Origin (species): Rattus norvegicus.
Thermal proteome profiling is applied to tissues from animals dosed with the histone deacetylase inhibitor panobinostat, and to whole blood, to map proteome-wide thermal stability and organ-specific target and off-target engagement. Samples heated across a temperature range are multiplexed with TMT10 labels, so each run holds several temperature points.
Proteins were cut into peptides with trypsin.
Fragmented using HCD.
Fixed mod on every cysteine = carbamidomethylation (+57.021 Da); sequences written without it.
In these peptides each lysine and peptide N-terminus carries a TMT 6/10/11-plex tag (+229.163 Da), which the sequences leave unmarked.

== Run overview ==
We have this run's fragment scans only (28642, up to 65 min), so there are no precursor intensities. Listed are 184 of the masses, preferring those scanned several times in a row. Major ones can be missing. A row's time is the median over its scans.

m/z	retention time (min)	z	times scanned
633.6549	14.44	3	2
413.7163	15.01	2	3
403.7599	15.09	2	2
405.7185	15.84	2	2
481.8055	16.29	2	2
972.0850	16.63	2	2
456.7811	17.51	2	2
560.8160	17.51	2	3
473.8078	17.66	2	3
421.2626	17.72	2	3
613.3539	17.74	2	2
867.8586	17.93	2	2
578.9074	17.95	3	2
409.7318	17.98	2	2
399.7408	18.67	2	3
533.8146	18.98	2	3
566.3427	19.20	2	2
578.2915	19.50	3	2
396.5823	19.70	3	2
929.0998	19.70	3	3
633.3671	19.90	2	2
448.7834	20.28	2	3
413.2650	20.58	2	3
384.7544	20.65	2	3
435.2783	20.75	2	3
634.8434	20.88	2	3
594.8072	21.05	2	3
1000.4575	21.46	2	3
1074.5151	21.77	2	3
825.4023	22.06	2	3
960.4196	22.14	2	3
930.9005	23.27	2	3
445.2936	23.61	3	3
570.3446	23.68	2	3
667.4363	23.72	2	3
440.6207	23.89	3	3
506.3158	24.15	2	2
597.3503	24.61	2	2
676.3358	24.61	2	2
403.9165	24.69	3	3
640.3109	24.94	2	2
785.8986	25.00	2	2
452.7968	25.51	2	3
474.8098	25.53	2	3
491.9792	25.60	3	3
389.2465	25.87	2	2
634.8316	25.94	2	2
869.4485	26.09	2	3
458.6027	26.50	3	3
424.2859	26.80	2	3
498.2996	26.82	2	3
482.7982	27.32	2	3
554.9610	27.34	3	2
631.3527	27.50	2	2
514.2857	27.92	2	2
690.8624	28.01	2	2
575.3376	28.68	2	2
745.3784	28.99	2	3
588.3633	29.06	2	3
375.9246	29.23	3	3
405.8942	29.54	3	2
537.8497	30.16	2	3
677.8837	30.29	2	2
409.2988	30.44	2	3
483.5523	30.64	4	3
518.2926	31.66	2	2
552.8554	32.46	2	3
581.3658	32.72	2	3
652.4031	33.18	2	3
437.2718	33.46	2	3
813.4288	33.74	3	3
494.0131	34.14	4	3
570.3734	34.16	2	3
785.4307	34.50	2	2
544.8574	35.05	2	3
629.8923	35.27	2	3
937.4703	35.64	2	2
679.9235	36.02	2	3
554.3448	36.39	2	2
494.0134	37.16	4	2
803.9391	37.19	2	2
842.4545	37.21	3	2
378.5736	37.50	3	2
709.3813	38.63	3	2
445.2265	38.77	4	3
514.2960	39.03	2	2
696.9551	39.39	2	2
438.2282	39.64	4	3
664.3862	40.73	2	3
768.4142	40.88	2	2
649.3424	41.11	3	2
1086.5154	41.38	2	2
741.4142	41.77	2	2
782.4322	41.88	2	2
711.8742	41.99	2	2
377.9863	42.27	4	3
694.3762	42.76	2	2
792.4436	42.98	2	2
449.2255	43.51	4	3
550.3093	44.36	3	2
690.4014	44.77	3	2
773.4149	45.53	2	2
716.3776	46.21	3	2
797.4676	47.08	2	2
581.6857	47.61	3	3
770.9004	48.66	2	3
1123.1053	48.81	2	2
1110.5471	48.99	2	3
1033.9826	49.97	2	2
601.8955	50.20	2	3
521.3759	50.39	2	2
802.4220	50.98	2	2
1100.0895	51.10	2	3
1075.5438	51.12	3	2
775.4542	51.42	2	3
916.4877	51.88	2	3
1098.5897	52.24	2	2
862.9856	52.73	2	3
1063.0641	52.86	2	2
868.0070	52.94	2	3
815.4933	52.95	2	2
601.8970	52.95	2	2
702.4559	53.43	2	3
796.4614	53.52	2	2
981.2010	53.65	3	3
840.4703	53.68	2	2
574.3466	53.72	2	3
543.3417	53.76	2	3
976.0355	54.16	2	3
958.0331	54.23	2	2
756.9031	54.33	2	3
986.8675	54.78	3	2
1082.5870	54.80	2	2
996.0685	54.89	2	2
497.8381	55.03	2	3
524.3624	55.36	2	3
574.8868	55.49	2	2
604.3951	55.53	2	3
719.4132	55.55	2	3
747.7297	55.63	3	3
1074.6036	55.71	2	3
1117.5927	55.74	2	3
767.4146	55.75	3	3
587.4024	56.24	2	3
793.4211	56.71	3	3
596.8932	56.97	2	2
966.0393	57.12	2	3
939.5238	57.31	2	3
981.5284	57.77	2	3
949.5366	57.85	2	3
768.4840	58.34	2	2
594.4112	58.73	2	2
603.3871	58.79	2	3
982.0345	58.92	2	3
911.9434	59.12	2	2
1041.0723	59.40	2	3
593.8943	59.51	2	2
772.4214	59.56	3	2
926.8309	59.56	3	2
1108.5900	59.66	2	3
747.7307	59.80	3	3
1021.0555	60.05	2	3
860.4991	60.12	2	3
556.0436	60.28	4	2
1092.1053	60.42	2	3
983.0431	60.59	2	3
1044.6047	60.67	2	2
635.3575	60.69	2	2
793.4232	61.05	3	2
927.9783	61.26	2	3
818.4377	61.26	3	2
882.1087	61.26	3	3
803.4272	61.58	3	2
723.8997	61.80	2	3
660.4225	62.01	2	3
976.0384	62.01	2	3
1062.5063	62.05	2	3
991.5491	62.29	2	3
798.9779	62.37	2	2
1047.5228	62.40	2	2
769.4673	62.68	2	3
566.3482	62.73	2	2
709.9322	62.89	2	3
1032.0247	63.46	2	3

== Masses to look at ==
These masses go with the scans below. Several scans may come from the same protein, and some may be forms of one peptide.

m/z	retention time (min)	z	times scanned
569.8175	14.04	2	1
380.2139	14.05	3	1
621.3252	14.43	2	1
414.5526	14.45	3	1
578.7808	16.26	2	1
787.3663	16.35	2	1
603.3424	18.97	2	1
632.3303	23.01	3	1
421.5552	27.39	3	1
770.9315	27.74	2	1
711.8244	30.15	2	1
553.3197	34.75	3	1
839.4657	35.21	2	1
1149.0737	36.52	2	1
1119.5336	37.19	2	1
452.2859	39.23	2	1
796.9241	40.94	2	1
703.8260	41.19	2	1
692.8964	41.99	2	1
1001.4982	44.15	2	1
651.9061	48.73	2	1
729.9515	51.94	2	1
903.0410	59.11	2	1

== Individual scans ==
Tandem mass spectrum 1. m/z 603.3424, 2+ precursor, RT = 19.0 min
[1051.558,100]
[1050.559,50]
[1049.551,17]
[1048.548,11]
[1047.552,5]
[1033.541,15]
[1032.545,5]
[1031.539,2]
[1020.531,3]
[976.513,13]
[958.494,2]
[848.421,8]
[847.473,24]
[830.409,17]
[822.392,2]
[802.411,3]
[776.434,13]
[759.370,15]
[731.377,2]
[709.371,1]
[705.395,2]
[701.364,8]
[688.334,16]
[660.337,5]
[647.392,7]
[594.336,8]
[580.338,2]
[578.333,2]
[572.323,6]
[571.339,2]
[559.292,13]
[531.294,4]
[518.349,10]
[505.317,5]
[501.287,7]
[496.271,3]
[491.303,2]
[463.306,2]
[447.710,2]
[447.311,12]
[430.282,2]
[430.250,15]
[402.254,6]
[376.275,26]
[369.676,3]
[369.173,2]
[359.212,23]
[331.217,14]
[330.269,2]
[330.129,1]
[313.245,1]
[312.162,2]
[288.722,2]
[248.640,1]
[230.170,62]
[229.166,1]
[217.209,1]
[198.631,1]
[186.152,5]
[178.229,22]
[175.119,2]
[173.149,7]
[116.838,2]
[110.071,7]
Assigned peaks:
ion	m/z
y1+ +K	376.275
y2+ +A	447.311
y3+ +A	518.349
y4+ +E	647.392
y5+ +E	776.434
y6+ +A	847.473
b1+ +E	359.212
b2+ +A	430.250
b3+ +E	559.292
b4+ +E	688.334
b5+ +A	759.370
b6+ +A	830.409
y2-NH3+	430.282
a1+	331.217
a2+	402.254
a3+	531.294
a4+	660.337
a5+	731.377
a6+	802.411
p-H2O++	594.336
int(AEE)	330.129
intact tag	230.170
Ranked matches:
- EAEEAAK	95%

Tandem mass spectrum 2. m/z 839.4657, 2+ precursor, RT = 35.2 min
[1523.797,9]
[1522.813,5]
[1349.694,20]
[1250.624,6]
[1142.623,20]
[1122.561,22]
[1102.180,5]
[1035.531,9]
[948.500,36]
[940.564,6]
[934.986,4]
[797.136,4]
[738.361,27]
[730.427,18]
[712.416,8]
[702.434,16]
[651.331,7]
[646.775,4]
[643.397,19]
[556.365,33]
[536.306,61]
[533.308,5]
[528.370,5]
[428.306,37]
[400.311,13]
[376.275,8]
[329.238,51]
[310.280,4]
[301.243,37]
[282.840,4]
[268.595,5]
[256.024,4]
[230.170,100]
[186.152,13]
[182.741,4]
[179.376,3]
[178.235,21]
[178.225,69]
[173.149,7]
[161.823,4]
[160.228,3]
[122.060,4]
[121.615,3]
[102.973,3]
Assigned peaks:
ion	m/z
y1+ +K	376.275
y2+ +C	536.306
y3+ +D	651.331
y4+ +S	738.361
y6+ +PL	948.500
y7+ +S	1035.531
y8+ +S	1122.561
y9+ +Q	1250.624
y10+ +V	1349.694
b1+ +V	329.238
b2+ +V	428.306
b3+ +Q	556.365
b4+ +S	643.397
b5+ +S	730.427
b7+ +PL	940.564
b9+ +SD	1142.623
b5-H2O+	712.416
a1+	301.243
a2+	400.311
a3+	528.370
a5+	702.434
intact tag	230.170
Ranked matches:
- VVQSSPLSDCK	99%

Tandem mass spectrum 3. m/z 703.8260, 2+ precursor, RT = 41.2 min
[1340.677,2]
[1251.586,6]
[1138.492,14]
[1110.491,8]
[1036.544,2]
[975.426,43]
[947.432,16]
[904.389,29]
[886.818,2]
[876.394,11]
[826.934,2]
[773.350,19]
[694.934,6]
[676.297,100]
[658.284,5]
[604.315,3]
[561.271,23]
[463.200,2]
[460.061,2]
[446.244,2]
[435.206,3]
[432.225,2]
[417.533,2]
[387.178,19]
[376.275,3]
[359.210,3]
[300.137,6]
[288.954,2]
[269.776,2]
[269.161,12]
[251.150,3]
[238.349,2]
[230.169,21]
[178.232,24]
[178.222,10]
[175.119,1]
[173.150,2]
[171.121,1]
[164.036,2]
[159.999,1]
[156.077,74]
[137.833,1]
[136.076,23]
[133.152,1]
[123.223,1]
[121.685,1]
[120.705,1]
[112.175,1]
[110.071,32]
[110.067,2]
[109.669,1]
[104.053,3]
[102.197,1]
Assigned peaks:
ion	m/z
y1+ +H	156.077
y2+ +I	269.161
y3+ +Y	432.225
b1+ +E	359.210
b2+ +S	446.244
b3+ +D	561.271
b4+ +D	676.297
b5+ +P	773.350
b6+ +M	904.389
b7+ +A	975.426
b8+ +Y	1138.492
b9+ +I	1251.586
y2-H2O+	251.150
b4-H2O+	658.284
a6+	876.394
a7+	947.432
a8+	1110.491
int(PMA)	300.137
int(PMAY)	463.200
imm M	104.053
imm H	110.071
imm Y	136.076
intact tag	230.169
Ranked matches:
- ESDDPMAYIH	99%

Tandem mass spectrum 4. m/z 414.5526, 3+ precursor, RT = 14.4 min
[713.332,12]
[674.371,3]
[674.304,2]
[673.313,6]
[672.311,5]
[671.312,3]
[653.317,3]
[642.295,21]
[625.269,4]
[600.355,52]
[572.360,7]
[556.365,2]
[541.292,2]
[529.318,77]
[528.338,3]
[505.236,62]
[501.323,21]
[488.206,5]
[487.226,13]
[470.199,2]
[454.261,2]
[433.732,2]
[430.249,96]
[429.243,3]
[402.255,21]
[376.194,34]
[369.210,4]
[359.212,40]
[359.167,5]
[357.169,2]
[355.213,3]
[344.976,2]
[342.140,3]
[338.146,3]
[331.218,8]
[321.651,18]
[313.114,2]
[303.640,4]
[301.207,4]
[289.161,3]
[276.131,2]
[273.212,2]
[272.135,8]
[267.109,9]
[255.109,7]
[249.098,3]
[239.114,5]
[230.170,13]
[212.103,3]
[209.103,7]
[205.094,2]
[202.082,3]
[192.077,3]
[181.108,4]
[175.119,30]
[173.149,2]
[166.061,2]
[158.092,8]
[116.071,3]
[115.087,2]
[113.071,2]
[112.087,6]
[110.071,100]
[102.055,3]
Assigned peaks:
ion	m/z
y1+ +R	175.119
y2+ +N	289.161
y3+ +S	376.194
y4+ +E	505.236
y5+ +H	642.295
y5++	321.651
y6+ +A	713.332
y6++	357.169
b1+ +E	359.212
b2+ +A	430.249
b3+ +V	529.318
b4+ +A	600.355
b5++ +H	369.210
b6++ +E	433.732
y1-NH3+	158.092
y2-NH3+	272.135
y3-NH3+	359.167
y4-H2O+	487.226
y4-NH3+	488.206
y5-NH3+	625.269
a1+	331.218
a2+	402.255
a3+	501.323
a4+	572.360
int(AH-CO)	181.108
int(SN)	202.082
int(AH)	209.103
int(HE-CO)	239.114
int(HE-H2O)	249.098
int(HE)	267.109
int(AHE)	338.146
imm E	102.055
imm H	110.071
imm R-NH3	112.087
intact tag	230.170
Ranked matches:
- EAVAHESNR	99%

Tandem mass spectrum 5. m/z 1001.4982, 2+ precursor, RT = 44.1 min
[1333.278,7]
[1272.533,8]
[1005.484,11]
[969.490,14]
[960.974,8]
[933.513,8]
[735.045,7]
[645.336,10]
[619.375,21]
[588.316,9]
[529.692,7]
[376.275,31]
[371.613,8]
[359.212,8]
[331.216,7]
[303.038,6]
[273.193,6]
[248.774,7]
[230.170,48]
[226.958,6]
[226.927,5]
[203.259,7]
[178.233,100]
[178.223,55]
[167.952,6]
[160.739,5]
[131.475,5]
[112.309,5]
Assigned peaks:
ion	m/z
y1+ +K	376.275
y3+ +GW	619.375
y5+ +WQ	933.513
b1+ +E	359.212
b3+ +TQ	588.316
b4+ +G	645.336
b7-CH4SO+	1005.484
a1+	331.216
intact tag	230.170
Ranked matches:
- ETQGM[Oxidation]NYWQGWK	99%

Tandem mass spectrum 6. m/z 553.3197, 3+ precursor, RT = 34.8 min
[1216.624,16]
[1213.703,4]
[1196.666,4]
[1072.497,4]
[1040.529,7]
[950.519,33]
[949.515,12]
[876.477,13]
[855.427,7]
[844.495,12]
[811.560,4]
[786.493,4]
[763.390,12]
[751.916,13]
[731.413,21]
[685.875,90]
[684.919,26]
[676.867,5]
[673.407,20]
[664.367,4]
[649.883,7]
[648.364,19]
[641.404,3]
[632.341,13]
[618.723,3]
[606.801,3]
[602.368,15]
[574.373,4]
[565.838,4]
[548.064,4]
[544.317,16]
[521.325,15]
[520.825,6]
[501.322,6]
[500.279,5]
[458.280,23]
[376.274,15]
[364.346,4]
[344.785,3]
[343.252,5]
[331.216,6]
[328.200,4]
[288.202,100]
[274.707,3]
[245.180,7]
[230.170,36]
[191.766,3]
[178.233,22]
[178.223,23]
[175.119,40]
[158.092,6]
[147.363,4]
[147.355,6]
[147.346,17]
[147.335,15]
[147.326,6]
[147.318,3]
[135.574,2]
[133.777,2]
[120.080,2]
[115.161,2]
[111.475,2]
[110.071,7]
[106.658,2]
Assigned peaks:
ion	m/z
y1+ +R	175.119
y2+ +L	288.202
y4+ +PD	500.279
y12++	664.367
b1+ +T	331.216
b3+ +LG	501.322
b4+ +T	602.368
b5+ +A	673.407
b6+ +I	786.493
b11++	685.875
y1-NH3+	158.092
y7-NH3+	855.427
b11-H2O++	676.867
a4+	574.373
intact tag	230.170
Ranked matches:
- TLGTAISERPDLR	99%

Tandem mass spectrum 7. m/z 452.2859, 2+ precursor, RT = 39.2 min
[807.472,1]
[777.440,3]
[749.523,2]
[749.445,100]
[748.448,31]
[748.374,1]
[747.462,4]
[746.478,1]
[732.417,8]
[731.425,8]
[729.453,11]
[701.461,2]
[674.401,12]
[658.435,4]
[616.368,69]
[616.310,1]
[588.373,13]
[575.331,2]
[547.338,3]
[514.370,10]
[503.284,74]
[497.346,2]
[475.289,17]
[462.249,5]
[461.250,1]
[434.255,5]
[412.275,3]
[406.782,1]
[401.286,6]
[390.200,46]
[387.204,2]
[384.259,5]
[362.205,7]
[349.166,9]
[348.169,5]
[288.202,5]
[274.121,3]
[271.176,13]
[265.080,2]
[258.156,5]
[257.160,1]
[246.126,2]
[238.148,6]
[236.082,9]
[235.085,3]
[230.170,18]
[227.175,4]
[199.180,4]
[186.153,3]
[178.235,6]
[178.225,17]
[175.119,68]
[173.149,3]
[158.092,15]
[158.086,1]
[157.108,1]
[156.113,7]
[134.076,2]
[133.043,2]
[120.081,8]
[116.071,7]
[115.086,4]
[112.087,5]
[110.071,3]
Assigned peaks: no assignments
Ranked matches: unidentified

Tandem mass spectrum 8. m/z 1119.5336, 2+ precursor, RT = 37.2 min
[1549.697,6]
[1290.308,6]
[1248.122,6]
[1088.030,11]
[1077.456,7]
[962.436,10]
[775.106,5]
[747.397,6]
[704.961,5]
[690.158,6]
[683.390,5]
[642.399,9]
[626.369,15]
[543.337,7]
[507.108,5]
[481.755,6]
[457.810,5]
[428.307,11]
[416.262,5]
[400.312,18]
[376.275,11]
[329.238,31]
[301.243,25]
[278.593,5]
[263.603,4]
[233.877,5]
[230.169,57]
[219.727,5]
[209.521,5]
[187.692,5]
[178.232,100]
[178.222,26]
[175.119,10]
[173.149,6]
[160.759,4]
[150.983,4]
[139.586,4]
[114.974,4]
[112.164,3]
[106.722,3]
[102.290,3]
Assigned peaks:
ion	m/z
y1+ +R	175.119
y3+ +LQ	416.262
y7+	962.436
y8+ +D	1077.456
b1+ +V	329.238
b2+ +V	428.307
b5+ +M[Oxidation]DG	747.397
b4-CH4SO+	626.369
b5-CH4SO+	683.390
a1+	301.243
a2+	400.312
intact tag	230.169
Ranked matches:
- VVM[Oxidation]DGVISDDECQELQR	90%

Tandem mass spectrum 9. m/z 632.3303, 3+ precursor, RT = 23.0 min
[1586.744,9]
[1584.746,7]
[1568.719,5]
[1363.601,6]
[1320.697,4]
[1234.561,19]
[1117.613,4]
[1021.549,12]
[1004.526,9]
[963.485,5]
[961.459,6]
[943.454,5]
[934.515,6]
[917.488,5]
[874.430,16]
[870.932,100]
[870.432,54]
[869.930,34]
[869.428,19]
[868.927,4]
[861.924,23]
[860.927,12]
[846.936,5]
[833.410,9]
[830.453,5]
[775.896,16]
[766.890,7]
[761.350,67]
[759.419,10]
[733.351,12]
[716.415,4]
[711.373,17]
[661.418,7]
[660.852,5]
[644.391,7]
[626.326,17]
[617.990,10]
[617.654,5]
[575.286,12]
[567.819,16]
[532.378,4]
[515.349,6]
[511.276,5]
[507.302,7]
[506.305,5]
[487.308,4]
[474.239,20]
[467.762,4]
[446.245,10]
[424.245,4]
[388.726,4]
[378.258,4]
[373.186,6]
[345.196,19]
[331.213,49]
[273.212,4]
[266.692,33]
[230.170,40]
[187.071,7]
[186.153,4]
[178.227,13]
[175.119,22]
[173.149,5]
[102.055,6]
Assigned peaks:
ion	m/z
y1+ +R	175.119
y2+ +K	532.378
y2++	266.692
y3+ +E	661.418
y3++	331.213
y4++ +D	388.726
y5++ +A	424.245
y6+ +S	934.515
y6++	467.762
y7+ +S	1021.549
y7++	511.276
y8++ +L	567.819
y10+ +GE	1320.697
y10++	660.852
y11++ +T	711.373
y12++ +E	775.896
b1+ +D	345.196
b2+ +E	474.239
b3+ +T	575.286
b5+ +GE	761.350
b6+ +L	874.430
b7+ +S	961.459
b10+ +SAD	1234.561
b11+ +E	1363.601
b12++ +K	860.927
y2-NH3+	515.349
y3-NH3+	644.391
y4-NH3+	759.419
y5-NH3+	830.453
y6-NH3+	917.488
y7-NH3+	1004.526
y8-NH3+	1117.613
y12-H2O++	766.890
b7-H2O+	943.454
a2+	446.245
a5+	733.351
p-H2O+++	626.326
int(GE)	187.071
int(EK)	487.308
imm E	102.055
intact tag	230.170
Ranked matches:
- DETGELSSADEKR	99%

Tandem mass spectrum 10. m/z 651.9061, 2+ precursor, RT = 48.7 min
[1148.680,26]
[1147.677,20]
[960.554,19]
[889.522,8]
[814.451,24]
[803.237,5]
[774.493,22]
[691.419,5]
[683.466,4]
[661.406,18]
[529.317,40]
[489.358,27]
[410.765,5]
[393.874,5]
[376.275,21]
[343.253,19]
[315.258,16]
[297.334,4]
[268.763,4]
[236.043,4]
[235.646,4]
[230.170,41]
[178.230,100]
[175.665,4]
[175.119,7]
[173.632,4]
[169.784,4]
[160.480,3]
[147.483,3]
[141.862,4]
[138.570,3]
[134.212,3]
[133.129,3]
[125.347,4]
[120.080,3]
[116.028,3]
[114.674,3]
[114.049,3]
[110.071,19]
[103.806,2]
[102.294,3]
Assigned peaks:
ion	m/z
y1+ +K	376.275
y2+ +I	489.358
y4+ +GD	661.406
y5+ +L	774.493
y6+ +D	889.522
y7+ +A	960.554
b1+ +I	343.253
b3+ +AD	529.317
b6+ +LGD	814.451
a1+	315.258
intact tag	230.170
Ranked matches:
- IADLGDIK	99%

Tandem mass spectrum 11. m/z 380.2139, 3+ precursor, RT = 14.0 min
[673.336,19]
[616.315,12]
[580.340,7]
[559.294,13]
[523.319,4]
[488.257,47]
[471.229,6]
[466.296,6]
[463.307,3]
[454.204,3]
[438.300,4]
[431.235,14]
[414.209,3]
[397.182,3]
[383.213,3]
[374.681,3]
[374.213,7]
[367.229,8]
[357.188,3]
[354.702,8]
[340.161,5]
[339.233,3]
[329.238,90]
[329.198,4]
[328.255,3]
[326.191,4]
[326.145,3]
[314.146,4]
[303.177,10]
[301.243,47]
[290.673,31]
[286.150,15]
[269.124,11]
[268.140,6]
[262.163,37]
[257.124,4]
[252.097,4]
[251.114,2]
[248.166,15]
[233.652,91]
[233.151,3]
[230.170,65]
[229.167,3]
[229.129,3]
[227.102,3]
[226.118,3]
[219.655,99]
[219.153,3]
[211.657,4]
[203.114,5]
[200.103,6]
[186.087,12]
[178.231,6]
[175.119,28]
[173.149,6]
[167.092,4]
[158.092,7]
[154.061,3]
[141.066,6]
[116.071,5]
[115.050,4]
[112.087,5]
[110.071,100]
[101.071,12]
Assigned peaks:
ion	m/z
y1+ +R	175.119
y2+ +Q	303.177
y3+ +A	374.213
y4+ +G	431.235
y5+ +G	488.257
y6+ +A	559.294
y7+ +G	616.315
y8+ +G	673.336
b1+ +V	329.238
b2+ +H	466.296
b2++	233.652
b3+ +G	523.319
b3++	262.163
b4+ +G	580.340
b4++	290.673
b5++ +A	326.191
b6++ +G	354.702
b7++ +G	383.213
y1-NH3+	158.092
y2-NH3+	286.150
y3-NH3+	357.188
y4-NH3+	414.209
y5-NH3+	471.229
a1+	301.243
a2+	438.300
int(GG)	115.050
int(GGA)	186.087
int(AQ)	200.103
int(GAQ)	257.124
int(GGAQ)	314.146
imm Q	101.071
imm H	110.071
imm R-NH3	112.087
intact tag	230.170
Ranked matches:
- VHGGAGGAQR	99%

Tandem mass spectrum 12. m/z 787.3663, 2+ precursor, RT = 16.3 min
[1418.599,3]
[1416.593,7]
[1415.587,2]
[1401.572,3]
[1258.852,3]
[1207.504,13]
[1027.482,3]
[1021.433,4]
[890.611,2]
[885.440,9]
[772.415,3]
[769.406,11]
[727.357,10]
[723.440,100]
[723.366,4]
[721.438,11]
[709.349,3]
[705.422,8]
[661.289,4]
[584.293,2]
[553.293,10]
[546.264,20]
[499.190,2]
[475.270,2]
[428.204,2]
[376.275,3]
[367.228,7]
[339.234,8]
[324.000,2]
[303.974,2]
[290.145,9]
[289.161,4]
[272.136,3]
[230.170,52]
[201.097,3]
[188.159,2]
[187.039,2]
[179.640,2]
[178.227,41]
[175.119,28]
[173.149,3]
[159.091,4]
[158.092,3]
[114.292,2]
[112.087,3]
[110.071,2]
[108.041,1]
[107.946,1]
Assigned peaks:
ion	m/z
y1+ +R	175.119
y2+ +N	289.161
y4+ +QE	546.264
y5+ +N[Deamidated]	661.289
y8+ +SSW	1021.433
y10+ +GE	1207.504
b1+ +H	367.228
b3+ +GE	553.293
b5+ +SS	727.357
y1-NH3+	158.092
y2-NH3+	272.136
b5-H2O+	709.349
a1+	339.234
imm H	110.071
imm R-NH3	112.087
imm W	159.091
intact tag	230.170
Ranked matches:
- HGESSWN[Deamidated]QENR	80%
- HGESSWNQEN[Deamidated]R	10%
- HGESSWNQ[Deamidated]ENR	5%
The fragments leave the site open.

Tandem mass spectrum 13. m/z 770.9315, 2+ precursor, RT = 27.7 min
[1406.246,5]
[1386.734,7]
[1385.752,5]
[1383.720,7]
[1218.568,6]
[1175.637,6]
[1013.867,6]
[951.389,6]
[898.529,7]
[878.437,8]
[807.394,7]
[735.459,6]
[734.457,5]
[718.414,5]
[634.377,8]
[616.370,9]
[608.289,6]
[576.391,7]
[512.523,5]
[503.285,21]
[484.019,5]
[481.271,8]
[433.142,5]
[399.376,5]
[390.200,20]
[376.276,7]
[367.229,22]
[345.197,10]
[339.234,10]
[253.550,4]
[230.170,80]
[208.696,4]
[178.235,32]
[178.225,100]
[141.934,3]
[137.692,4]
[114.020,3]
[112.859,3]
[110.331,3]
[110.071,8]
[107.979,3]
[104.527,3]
Assigned peaks:
ion	m/z
y1+ +K	376.276
y3+ +IS	576.391
y5+ +AS	734.457
b1+ +H	367.229
b2+ +N	481.271
b4+ +YY	807.394
b5+ +A	878.437
a1+	339.234
imm H	110.071
intact tag	230.170
Ranked matches:
- HNYYASISK	99%

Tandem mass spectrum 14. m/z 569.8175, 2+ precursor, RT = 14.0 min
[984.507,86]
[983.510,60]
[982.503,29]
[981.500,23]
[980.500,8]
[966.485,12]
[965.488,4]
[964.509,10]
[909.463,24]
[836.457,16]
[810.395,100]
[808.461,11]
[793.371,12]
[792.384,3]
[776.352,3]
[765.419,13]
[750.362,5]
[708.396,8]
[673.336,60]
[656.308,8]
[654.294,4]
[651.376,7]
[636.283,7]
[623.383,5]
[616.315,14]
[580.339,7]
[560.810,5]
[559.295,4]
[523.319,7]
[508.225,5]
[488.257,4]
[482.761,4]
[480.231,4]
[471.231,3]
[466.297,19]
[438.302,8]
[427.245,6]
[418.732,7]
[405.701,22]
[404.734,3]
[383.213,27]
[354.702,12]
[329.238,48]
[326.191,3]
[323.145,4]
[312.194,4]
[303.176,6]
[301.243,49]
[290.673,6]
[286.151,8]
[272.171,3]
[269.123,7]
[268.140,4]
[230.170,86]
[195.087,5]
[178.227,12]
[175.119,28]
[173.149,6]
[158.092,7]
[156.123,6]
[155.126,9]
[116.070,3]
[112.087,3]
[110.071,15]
Same neutral mass as scan 11, at another charge and at about the same time. Shared peaks include scan 11's b6++, b7++, y1+, y2+, y5+, y6+, y7+ and y8+.
Assigned peaks:
ion	m/z
y1+ +R	175.119
y2+ +Q	303.176
y5+ +GGA	488.257
y6+ +A	559.295
y7+ +G	616.315
y8+ +G	673.336
y9+ +H	810.395
y9++	405.701
b1+ +V	329.238
b2+ +H	466.297
b3+ +G	523.319
b4+ +G	580.339
b5+ +A	651.376
b5++	326.191
b6+ +G	708.396
b6++	354.702
b7+ +G	765.419
b7++	383.213
b8+ +A	836.457
b8++	418.732
b9+ +Q	964.509
b9++	482.761
y1-NH3+	158.092
y2-NH3+	286.151
y5-NH3+	471.231
y8-NH3+	656.308
y9-NH3+	793.371
a1+	301.243
a2+	438.302
a5+	623.383
a8+	808.461
p-H2O++	560.810
int(HG)	195.087
int(HGGA)	323.145
imm H	110.071
imm R-NH3	112.087
intact tag	230.170
Ranked matches:
- VHGGAGGAQR	99%

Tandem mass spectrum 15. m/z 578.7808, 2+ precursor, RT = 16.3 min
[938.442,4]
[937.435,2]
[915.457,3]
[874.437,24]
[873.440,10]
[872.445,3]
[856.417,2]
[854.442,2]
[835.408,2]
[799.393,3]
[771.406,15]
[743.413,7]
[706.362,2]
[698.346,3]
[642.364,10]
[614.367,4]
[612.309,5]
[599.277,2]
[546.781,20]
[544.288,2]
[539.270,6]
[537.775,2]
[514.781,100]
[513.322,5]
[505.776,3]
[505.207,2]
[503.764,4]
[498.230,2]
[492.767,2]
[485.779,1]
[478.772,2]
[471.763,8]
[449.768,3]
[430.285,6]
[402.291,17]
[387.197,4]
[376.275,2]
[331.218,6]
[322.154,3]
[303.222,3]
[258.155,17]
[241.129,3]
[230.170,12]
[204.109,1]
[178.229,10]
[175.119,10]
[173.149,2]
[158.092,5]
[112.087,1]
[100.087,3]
Assigned peaks:
ion	m/z
y1+ +R	175.119
y2+ +M[Oxidation]	322.154
b1+ +T	331.218
b2+ +V	430.285
b4+ +M[Oxidation]E	706.362
b5+ +E	835.408
y1-NH3+	158.092
y2-CH4SO+	258.155
y3-CH4SO+	387.197
b3-CH4SO+	513.322
b4-CH4SO+	642.364
b5-CH4SO+	771.406
a1+	303.222
a2+	402.291
p-CH4SO++	546.781
imm R-NH3	112.087
intact tag	230.170
Ranked matches:
- TVM[Oxidation]EEM[Oxidation]R	90%

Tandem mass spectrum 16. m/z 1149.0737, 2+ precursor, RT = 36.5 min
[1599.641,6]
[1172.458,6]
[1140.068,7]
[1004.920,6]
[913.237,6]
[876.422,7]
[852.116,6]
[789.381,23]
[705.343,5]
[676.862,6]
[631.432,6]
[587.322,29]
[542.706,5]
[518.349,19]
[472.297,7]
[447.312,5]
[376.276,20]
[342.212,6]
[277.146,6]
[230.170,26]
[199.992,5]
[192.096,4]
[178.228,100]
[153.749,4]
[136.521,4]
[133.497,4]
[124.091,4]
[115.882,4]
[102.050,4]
Assigned peaks:
ion	m/z
y1+ +K	376.276
y2+ +A	447.312
y3+ +A	518.349
y4+ +I	631.432
b2+ +LE	472.297
b3+ +D	587.322
b5+ +SD	789.381
p-H2O++	1140.068
intact tag	230.170
Ranked matches:
- LEDSDSATSEADTDIAAK	90%

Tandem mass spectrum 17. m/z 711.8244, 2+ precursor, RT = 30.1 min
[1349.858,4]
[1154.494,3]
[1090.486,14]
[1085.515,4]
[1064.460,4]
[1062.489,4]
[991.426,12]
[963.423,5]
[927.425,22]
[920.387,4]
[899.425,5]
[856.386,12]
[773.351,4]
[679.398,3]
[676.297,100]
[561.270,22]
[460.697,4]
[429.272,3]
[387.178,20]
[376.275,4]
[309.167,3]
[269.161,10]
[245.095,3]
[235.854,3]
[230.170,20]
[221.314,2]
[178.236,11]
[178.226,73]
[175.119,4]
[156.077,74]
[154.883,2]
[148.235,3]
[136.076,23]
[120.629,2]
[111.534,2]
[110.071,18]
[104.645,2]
Compared with scan 3, the neutral mass is about 16.00 Da heavier. The peaks in common include scan 3's b3+, b4+, b5+, y1+ and y2+. Moved by the same mass: that scan's b6+ to 920.387, b7+ to 991.426, b8+ to 1154.494.
Assigned peaks:
ion	m/z
y1+ +H	156.077
y2+ +I	269.161
b3+ +ESD	561.270
b4+ +D	676.297
b5+ +P	773.351
b6+ +M[Oxidation]	920.387
b7+ +A	991.426
b8+ +Y	1154.494
b6-CH4SO+	856.386
b7-CH4SO+	927.425
b8-CH4SO+	1090.486
a7+	963.423
int(PM[Oxidation])	245.095
imm H	110.071
imm Y	136.076
intact tag	230.170
Ranked matches:
- ESDDPM[Oxidation]AYIH	98%

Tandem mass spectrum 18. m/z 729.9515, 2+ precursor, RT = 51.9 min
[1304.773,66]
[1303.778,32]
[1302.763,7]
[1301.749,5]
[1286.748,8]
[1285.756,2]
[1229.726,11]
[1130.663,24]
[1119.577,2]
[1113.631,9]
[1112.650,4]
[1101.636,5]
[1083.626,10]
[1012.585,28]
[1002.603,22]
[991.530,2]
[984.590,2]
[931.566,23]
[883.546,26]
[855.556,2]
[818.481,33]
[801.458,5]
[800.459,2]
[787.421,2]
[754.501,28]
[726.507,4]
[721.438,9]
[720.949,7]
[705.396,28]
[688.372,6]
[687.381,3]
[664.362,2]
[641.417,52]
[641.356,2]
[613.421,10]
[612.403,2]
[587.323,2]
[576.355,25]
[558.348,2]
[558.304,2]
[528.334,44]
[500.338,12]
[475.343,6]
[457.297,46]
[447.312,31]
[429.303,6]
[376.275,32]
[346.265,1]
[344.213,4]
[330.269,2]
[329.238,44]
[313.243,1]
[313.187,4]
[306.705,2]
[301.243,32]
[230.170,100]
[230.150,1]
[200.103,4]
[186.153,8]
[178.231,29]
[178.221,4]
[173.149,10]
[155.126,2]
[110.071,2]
Assigned peaks:
ion	m/z
y1+ +K	376.275
y2+ +A	447.312
y3+ +E	576.355
y4+ +E	705.396
y5+ +L	818.481
y6+ +L	931.566
y7+ +A	1002.603
y8+ +Q	1130.663
b1+ +V	329.238
b2+ +Q	457.297
b3+ +A	528.334
b4+ +L	641.417
b5+ +L	754.501
b6+ +E	883.546
b7+ +E	1012.585
b8+ +A	1083.626
y3-H2O+	558.348
y4-H2O+	687.381
y4-NH3+	688.372
y5-NH3+	801.458
y7-H2O+	984.590
y8-H2O+	1112.650
y8-NH3+	1113.631
a1+	301.243
a2+	429.303
a3+	500.338
a4+	613.421
a5+	726.507
p-H2O++	720.949
p-NH3++	721.438
int(QA)	200.103
int(QAL)	313.187
intact tag	230.170
Ranked matches:
- VQALLEEAK	99%

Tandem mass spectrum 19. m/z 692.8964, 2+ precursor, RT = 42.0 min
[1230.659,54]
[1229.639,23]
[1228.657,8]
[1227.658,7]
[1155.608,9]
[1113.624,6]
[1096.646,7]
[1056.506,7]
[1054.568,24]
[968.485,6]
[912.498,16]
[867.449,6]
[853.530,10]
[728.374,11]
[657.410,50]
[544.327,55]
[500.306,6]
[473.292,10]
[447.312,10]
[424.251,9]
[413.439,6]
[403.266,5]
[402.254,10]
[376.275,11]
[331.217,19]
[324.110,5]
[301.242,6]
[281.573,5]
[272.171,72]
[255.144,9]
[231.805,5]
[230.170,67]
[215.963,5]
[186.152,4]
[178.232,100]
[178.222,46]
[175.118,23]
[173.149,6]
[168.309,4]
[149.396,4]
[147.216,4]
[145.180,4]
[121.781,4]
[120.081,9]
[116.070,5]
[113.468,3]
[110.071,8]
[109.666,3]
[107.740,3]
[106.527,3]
Assigned peaks:
ion	m/z
y1+ +R	175.118
y2+ +P	272.171
y6+	728.374
y8+ +AL	912.498
y10+ +AA	1054.568
b1+ +T	331.217
b2+ +A	402.254
b3+ +A	473.292
b4+ +A	544.327
b5+ +L	657.410
b7+ +PV	853.530
b9+ +ME	1113.624
y2-NH3+	255.144
intact tag	230.170
Ranked matches:
- TAAALPVMEPR	99%

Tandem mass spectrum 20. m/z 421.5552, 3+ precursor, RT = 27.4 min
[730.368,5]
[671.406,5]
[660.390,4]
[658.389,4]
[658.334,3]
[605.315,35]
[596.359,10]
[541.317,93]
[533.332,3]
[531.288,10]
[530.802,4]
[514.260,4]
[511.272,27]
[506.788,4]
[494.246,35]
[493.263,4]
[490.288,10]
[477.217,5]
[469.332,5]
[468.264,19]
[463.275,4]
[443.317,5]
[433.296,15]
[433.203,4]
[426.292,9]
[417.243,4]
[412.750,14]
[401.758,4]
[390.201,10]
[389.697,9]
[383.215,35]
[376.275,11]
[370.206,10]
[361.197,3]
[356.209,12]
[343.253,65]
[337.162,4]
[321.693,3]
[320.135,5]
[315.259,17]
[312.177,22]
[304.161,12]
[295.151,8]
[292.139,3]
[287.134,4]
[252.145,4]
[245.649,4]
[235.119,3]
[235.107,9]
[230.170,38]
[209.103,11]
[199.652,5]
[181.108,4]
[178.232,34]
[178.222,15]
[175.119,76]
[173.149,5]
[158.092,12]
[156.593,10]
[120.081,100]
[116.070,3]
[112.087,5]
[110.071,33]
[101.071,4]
Assigned peaks:
ion	m/z
y1+ +R	175.119
y2+ +H	312.177
y2++	156.593
y3+ +A	383.215
y4+ +Q	511.272
y5+ +F	658.334
b1+ +L	343.253
b2+ +M[Oxidation]	490.288
b3+ +D	605.315
y1-NH3+	158.092
y2-NH3+	295.151
y4-H2O+	493.263
y4-NH3+	494.246
b2-CH4SO+	426.292
b3-CH4SO+	541.317
a1+	315.259
int(AH-CO)	181.108
int(AH)	209.103
int(QAH)	337.162
imm Q	101.071
imm H	110.071
imm R-NH3	112.087
imm F	120.081
intact tag	230.170
Ranked matches:
- LM[Oxidation]DFQAHR	99%

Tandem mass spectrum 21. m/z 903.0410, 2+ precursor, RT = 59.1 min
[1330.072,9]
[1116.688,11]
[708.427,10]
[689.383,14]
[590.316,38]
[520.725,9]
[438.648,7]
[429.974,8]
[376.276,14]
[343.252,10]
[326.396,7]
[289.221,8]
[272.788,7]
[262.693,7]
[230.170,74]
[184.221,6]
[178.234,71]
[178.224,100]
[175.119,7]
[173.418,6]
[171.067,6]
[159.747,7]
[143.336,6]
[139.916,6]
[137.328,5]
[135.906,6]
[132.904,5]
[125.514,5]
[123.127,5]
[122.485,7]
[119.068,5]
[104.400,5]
Assigned peaks:
ion	m/z
y1+ +K	376.276
y4+ +FAN	708.427
y8+	1116.688
b1+ +L	343.252
b3+ +SC	590.316
b4+ +V	689.383
intact tag	230.170
Ranked matches:
- LSCVPVLVFANK	90%

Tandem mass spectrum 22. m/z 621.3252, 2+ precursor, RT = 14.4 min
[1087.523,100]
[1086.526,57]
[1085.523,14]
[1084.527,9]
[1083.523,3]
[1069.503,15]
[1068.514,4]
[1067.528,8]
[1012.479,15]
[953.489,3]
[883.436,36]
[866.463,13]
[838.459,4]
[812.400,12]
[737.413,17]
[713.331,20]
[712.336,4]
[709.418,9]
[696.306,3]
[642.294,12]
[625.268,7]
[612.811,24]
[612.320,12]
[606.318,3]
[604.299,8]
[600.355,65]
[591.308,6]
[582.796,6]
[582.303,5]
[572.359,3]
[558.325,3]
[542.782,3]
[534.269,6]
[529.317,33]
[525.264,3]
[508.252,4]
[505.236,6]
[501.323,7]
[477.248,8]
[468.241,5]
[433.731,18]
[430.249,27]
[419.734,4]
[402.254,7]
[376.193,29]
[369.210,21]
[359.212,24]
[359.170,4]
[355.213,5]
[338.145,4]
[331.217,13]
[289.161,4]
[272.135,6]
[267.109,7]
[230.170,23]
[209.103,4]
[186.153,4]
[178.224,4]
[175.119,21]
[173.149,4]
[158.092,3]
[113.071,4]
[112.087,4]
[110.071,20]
The same neutral mass as scan 4, in a different charge state and at about the same time. Recurring here: scan 4's b5++, b6++, y1+, y2+, y3+, y4+, y5+ and y6+.
Assigned peaks:
ion	m/z
y1+ +R	175.119
y2+ +N	289.161
y3+ +S	376.193
y4+ +E	505.236
y5+ +H	642.294
y6+ +A	713.331
y7+ +V	812.400
y8+ +A	883.436
b1+ +E	359.212
b2+ +A	430.249
b3+ +V	529.317
b4+ +A	600.355
b5+ +H	737.413
b5++	369.210
b6+ +E	866.463
b6++	433.731
b7+ +S	953.489
b7++	477.248
b8+ +N	1067.528
b8++	534.269
y1-NH3+	158.092
y2-NH3+	272.135
y3-NH3+	359.170
y5-NH3+	625.268
y6-NH3+	696.306
b7-H2O++	468.241
b8-H2O++	525.264
a1+	331.217
a2+	402.254
a3+	501.323
a4+	572.359
a5+	709.418
a6+	838.459
p-H2O++	612.320
p-NH3++	612.811
int(AH)	209.103
int(HE)	267.109
int(AHE)	338.145
imm H	110.071
imm R-NH3	112.087
intact tag	230.170
Ranked matches:
- EAVAHESNR	99%

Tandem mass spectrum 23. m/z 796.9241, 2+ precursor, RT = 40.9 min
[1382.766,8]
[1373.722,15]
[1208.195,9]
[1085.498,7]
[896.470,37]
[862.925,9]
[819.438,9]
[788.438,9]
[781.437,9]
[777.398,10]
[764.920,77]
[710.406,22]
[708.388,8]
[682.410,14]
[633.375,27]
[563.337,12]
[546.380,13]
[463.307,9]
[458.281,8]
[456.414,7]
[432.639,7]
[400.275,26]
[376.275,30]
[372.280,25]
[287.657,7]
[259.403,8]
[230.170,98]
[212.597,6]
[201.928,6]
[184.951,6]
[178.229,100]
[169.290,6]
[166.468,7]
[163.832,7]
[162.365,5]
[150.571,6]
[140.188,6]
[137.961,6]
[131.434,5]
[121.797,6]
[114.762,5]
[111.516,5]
Assigned peaks:
ion	m/z
y1+ +K	376.275
y2+ +S	463.307
b2+ +GI	400.275
b3+ +Y	563.337
b4+ +F	710.406
b5+ +A	781.437
b6+ +D	896.470
y4-CH4SO+	633.375
y6-CH4SO+	819.438
a2+	372.280
a4+	682.410
p-CH4SO++	764.920
intact tag	230.170
Ranked matches:
- GIYFADM[Oxidation]SSK	99%

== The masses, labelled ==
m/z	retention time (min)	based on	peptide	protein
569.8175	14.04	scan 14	VHGGAGGAQR	Pdlim3
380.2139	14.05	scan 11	VHGGAGGAQR	Pdlim3
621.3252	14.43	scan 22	EAVAHESNR	Napg
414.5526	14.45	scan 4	EAVAHESNR	Napg
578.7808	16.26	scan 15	TVM[Oxidation]EEM[Oxidation]R	Cars
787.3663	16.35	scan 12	HGESSWN[Deamidated]QENR (site uncertain)	Pgam2
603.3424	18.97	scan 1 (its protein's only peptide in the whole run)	EAEEAAK	Maco1 (rests on one peptide)
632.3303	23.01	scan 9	DETGELSSADEKR	Upf1
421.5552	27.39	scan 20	LM[Oxidation]DFQAHR	Arhgap17
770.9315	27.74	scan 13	HNYYASISK	Pgam2
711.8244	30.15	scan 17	ESDDPM[Oxidation]AYIH	Hsp90b1
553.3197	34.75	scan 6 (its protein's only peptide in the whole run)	TLGTAISERPDLR	Rrp12 (rests on one peptide)
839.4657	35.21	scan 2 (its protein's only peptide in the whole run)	VVQSSPLSDCK	Csnk2a2ip (rests on one peptide)
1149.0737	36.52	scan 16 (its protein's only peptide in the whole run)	LEDSDSATSEADTDIAAK	Cep41 (rests on one peptide)
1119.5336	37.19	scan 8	VVM[Oxidation]DGVISDDECQELQR	P3h1
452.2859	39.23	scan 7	unknown	-
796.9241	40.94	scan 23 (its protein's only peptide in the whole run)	GIYFADM[Oxidation]SSK	Parp2 (rests on one peptide)
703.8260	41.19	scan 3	ESDDPMAYIH	Hsp90b1
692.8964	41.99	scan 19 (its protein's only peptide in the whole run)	TAAALPVMEPR	DMRT-like family C1c1 (A0A8I6GKM7) (rests on one peptide)
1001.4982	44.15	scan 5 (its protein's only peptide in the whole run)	ETQGM[Oxidation]NYWQGWK	Lyzl1 (rests on one peptide)
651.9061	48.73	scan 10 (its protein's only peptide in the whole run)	IADLGDIK	Adam24 (rests on one peptide)
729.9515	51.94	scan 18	VQALLEEAK	Cars
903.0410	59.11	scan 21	LSCVPVLVFANK	Arl3

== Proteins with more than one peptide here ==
- Scans 12 and 13: 2 peptides of Phosphoglycerate mutase 2 (Pgam2, P16290). These scans cover residues 11-21 and 130-138 of its 253 residues.
- Scans 15 and 18: 2 peptides of Cysteine--tRNA ligase, cytoplasmic (Cars, B2RYA5). These scans cover residues 183-191 and 513-519 of its 655 residues.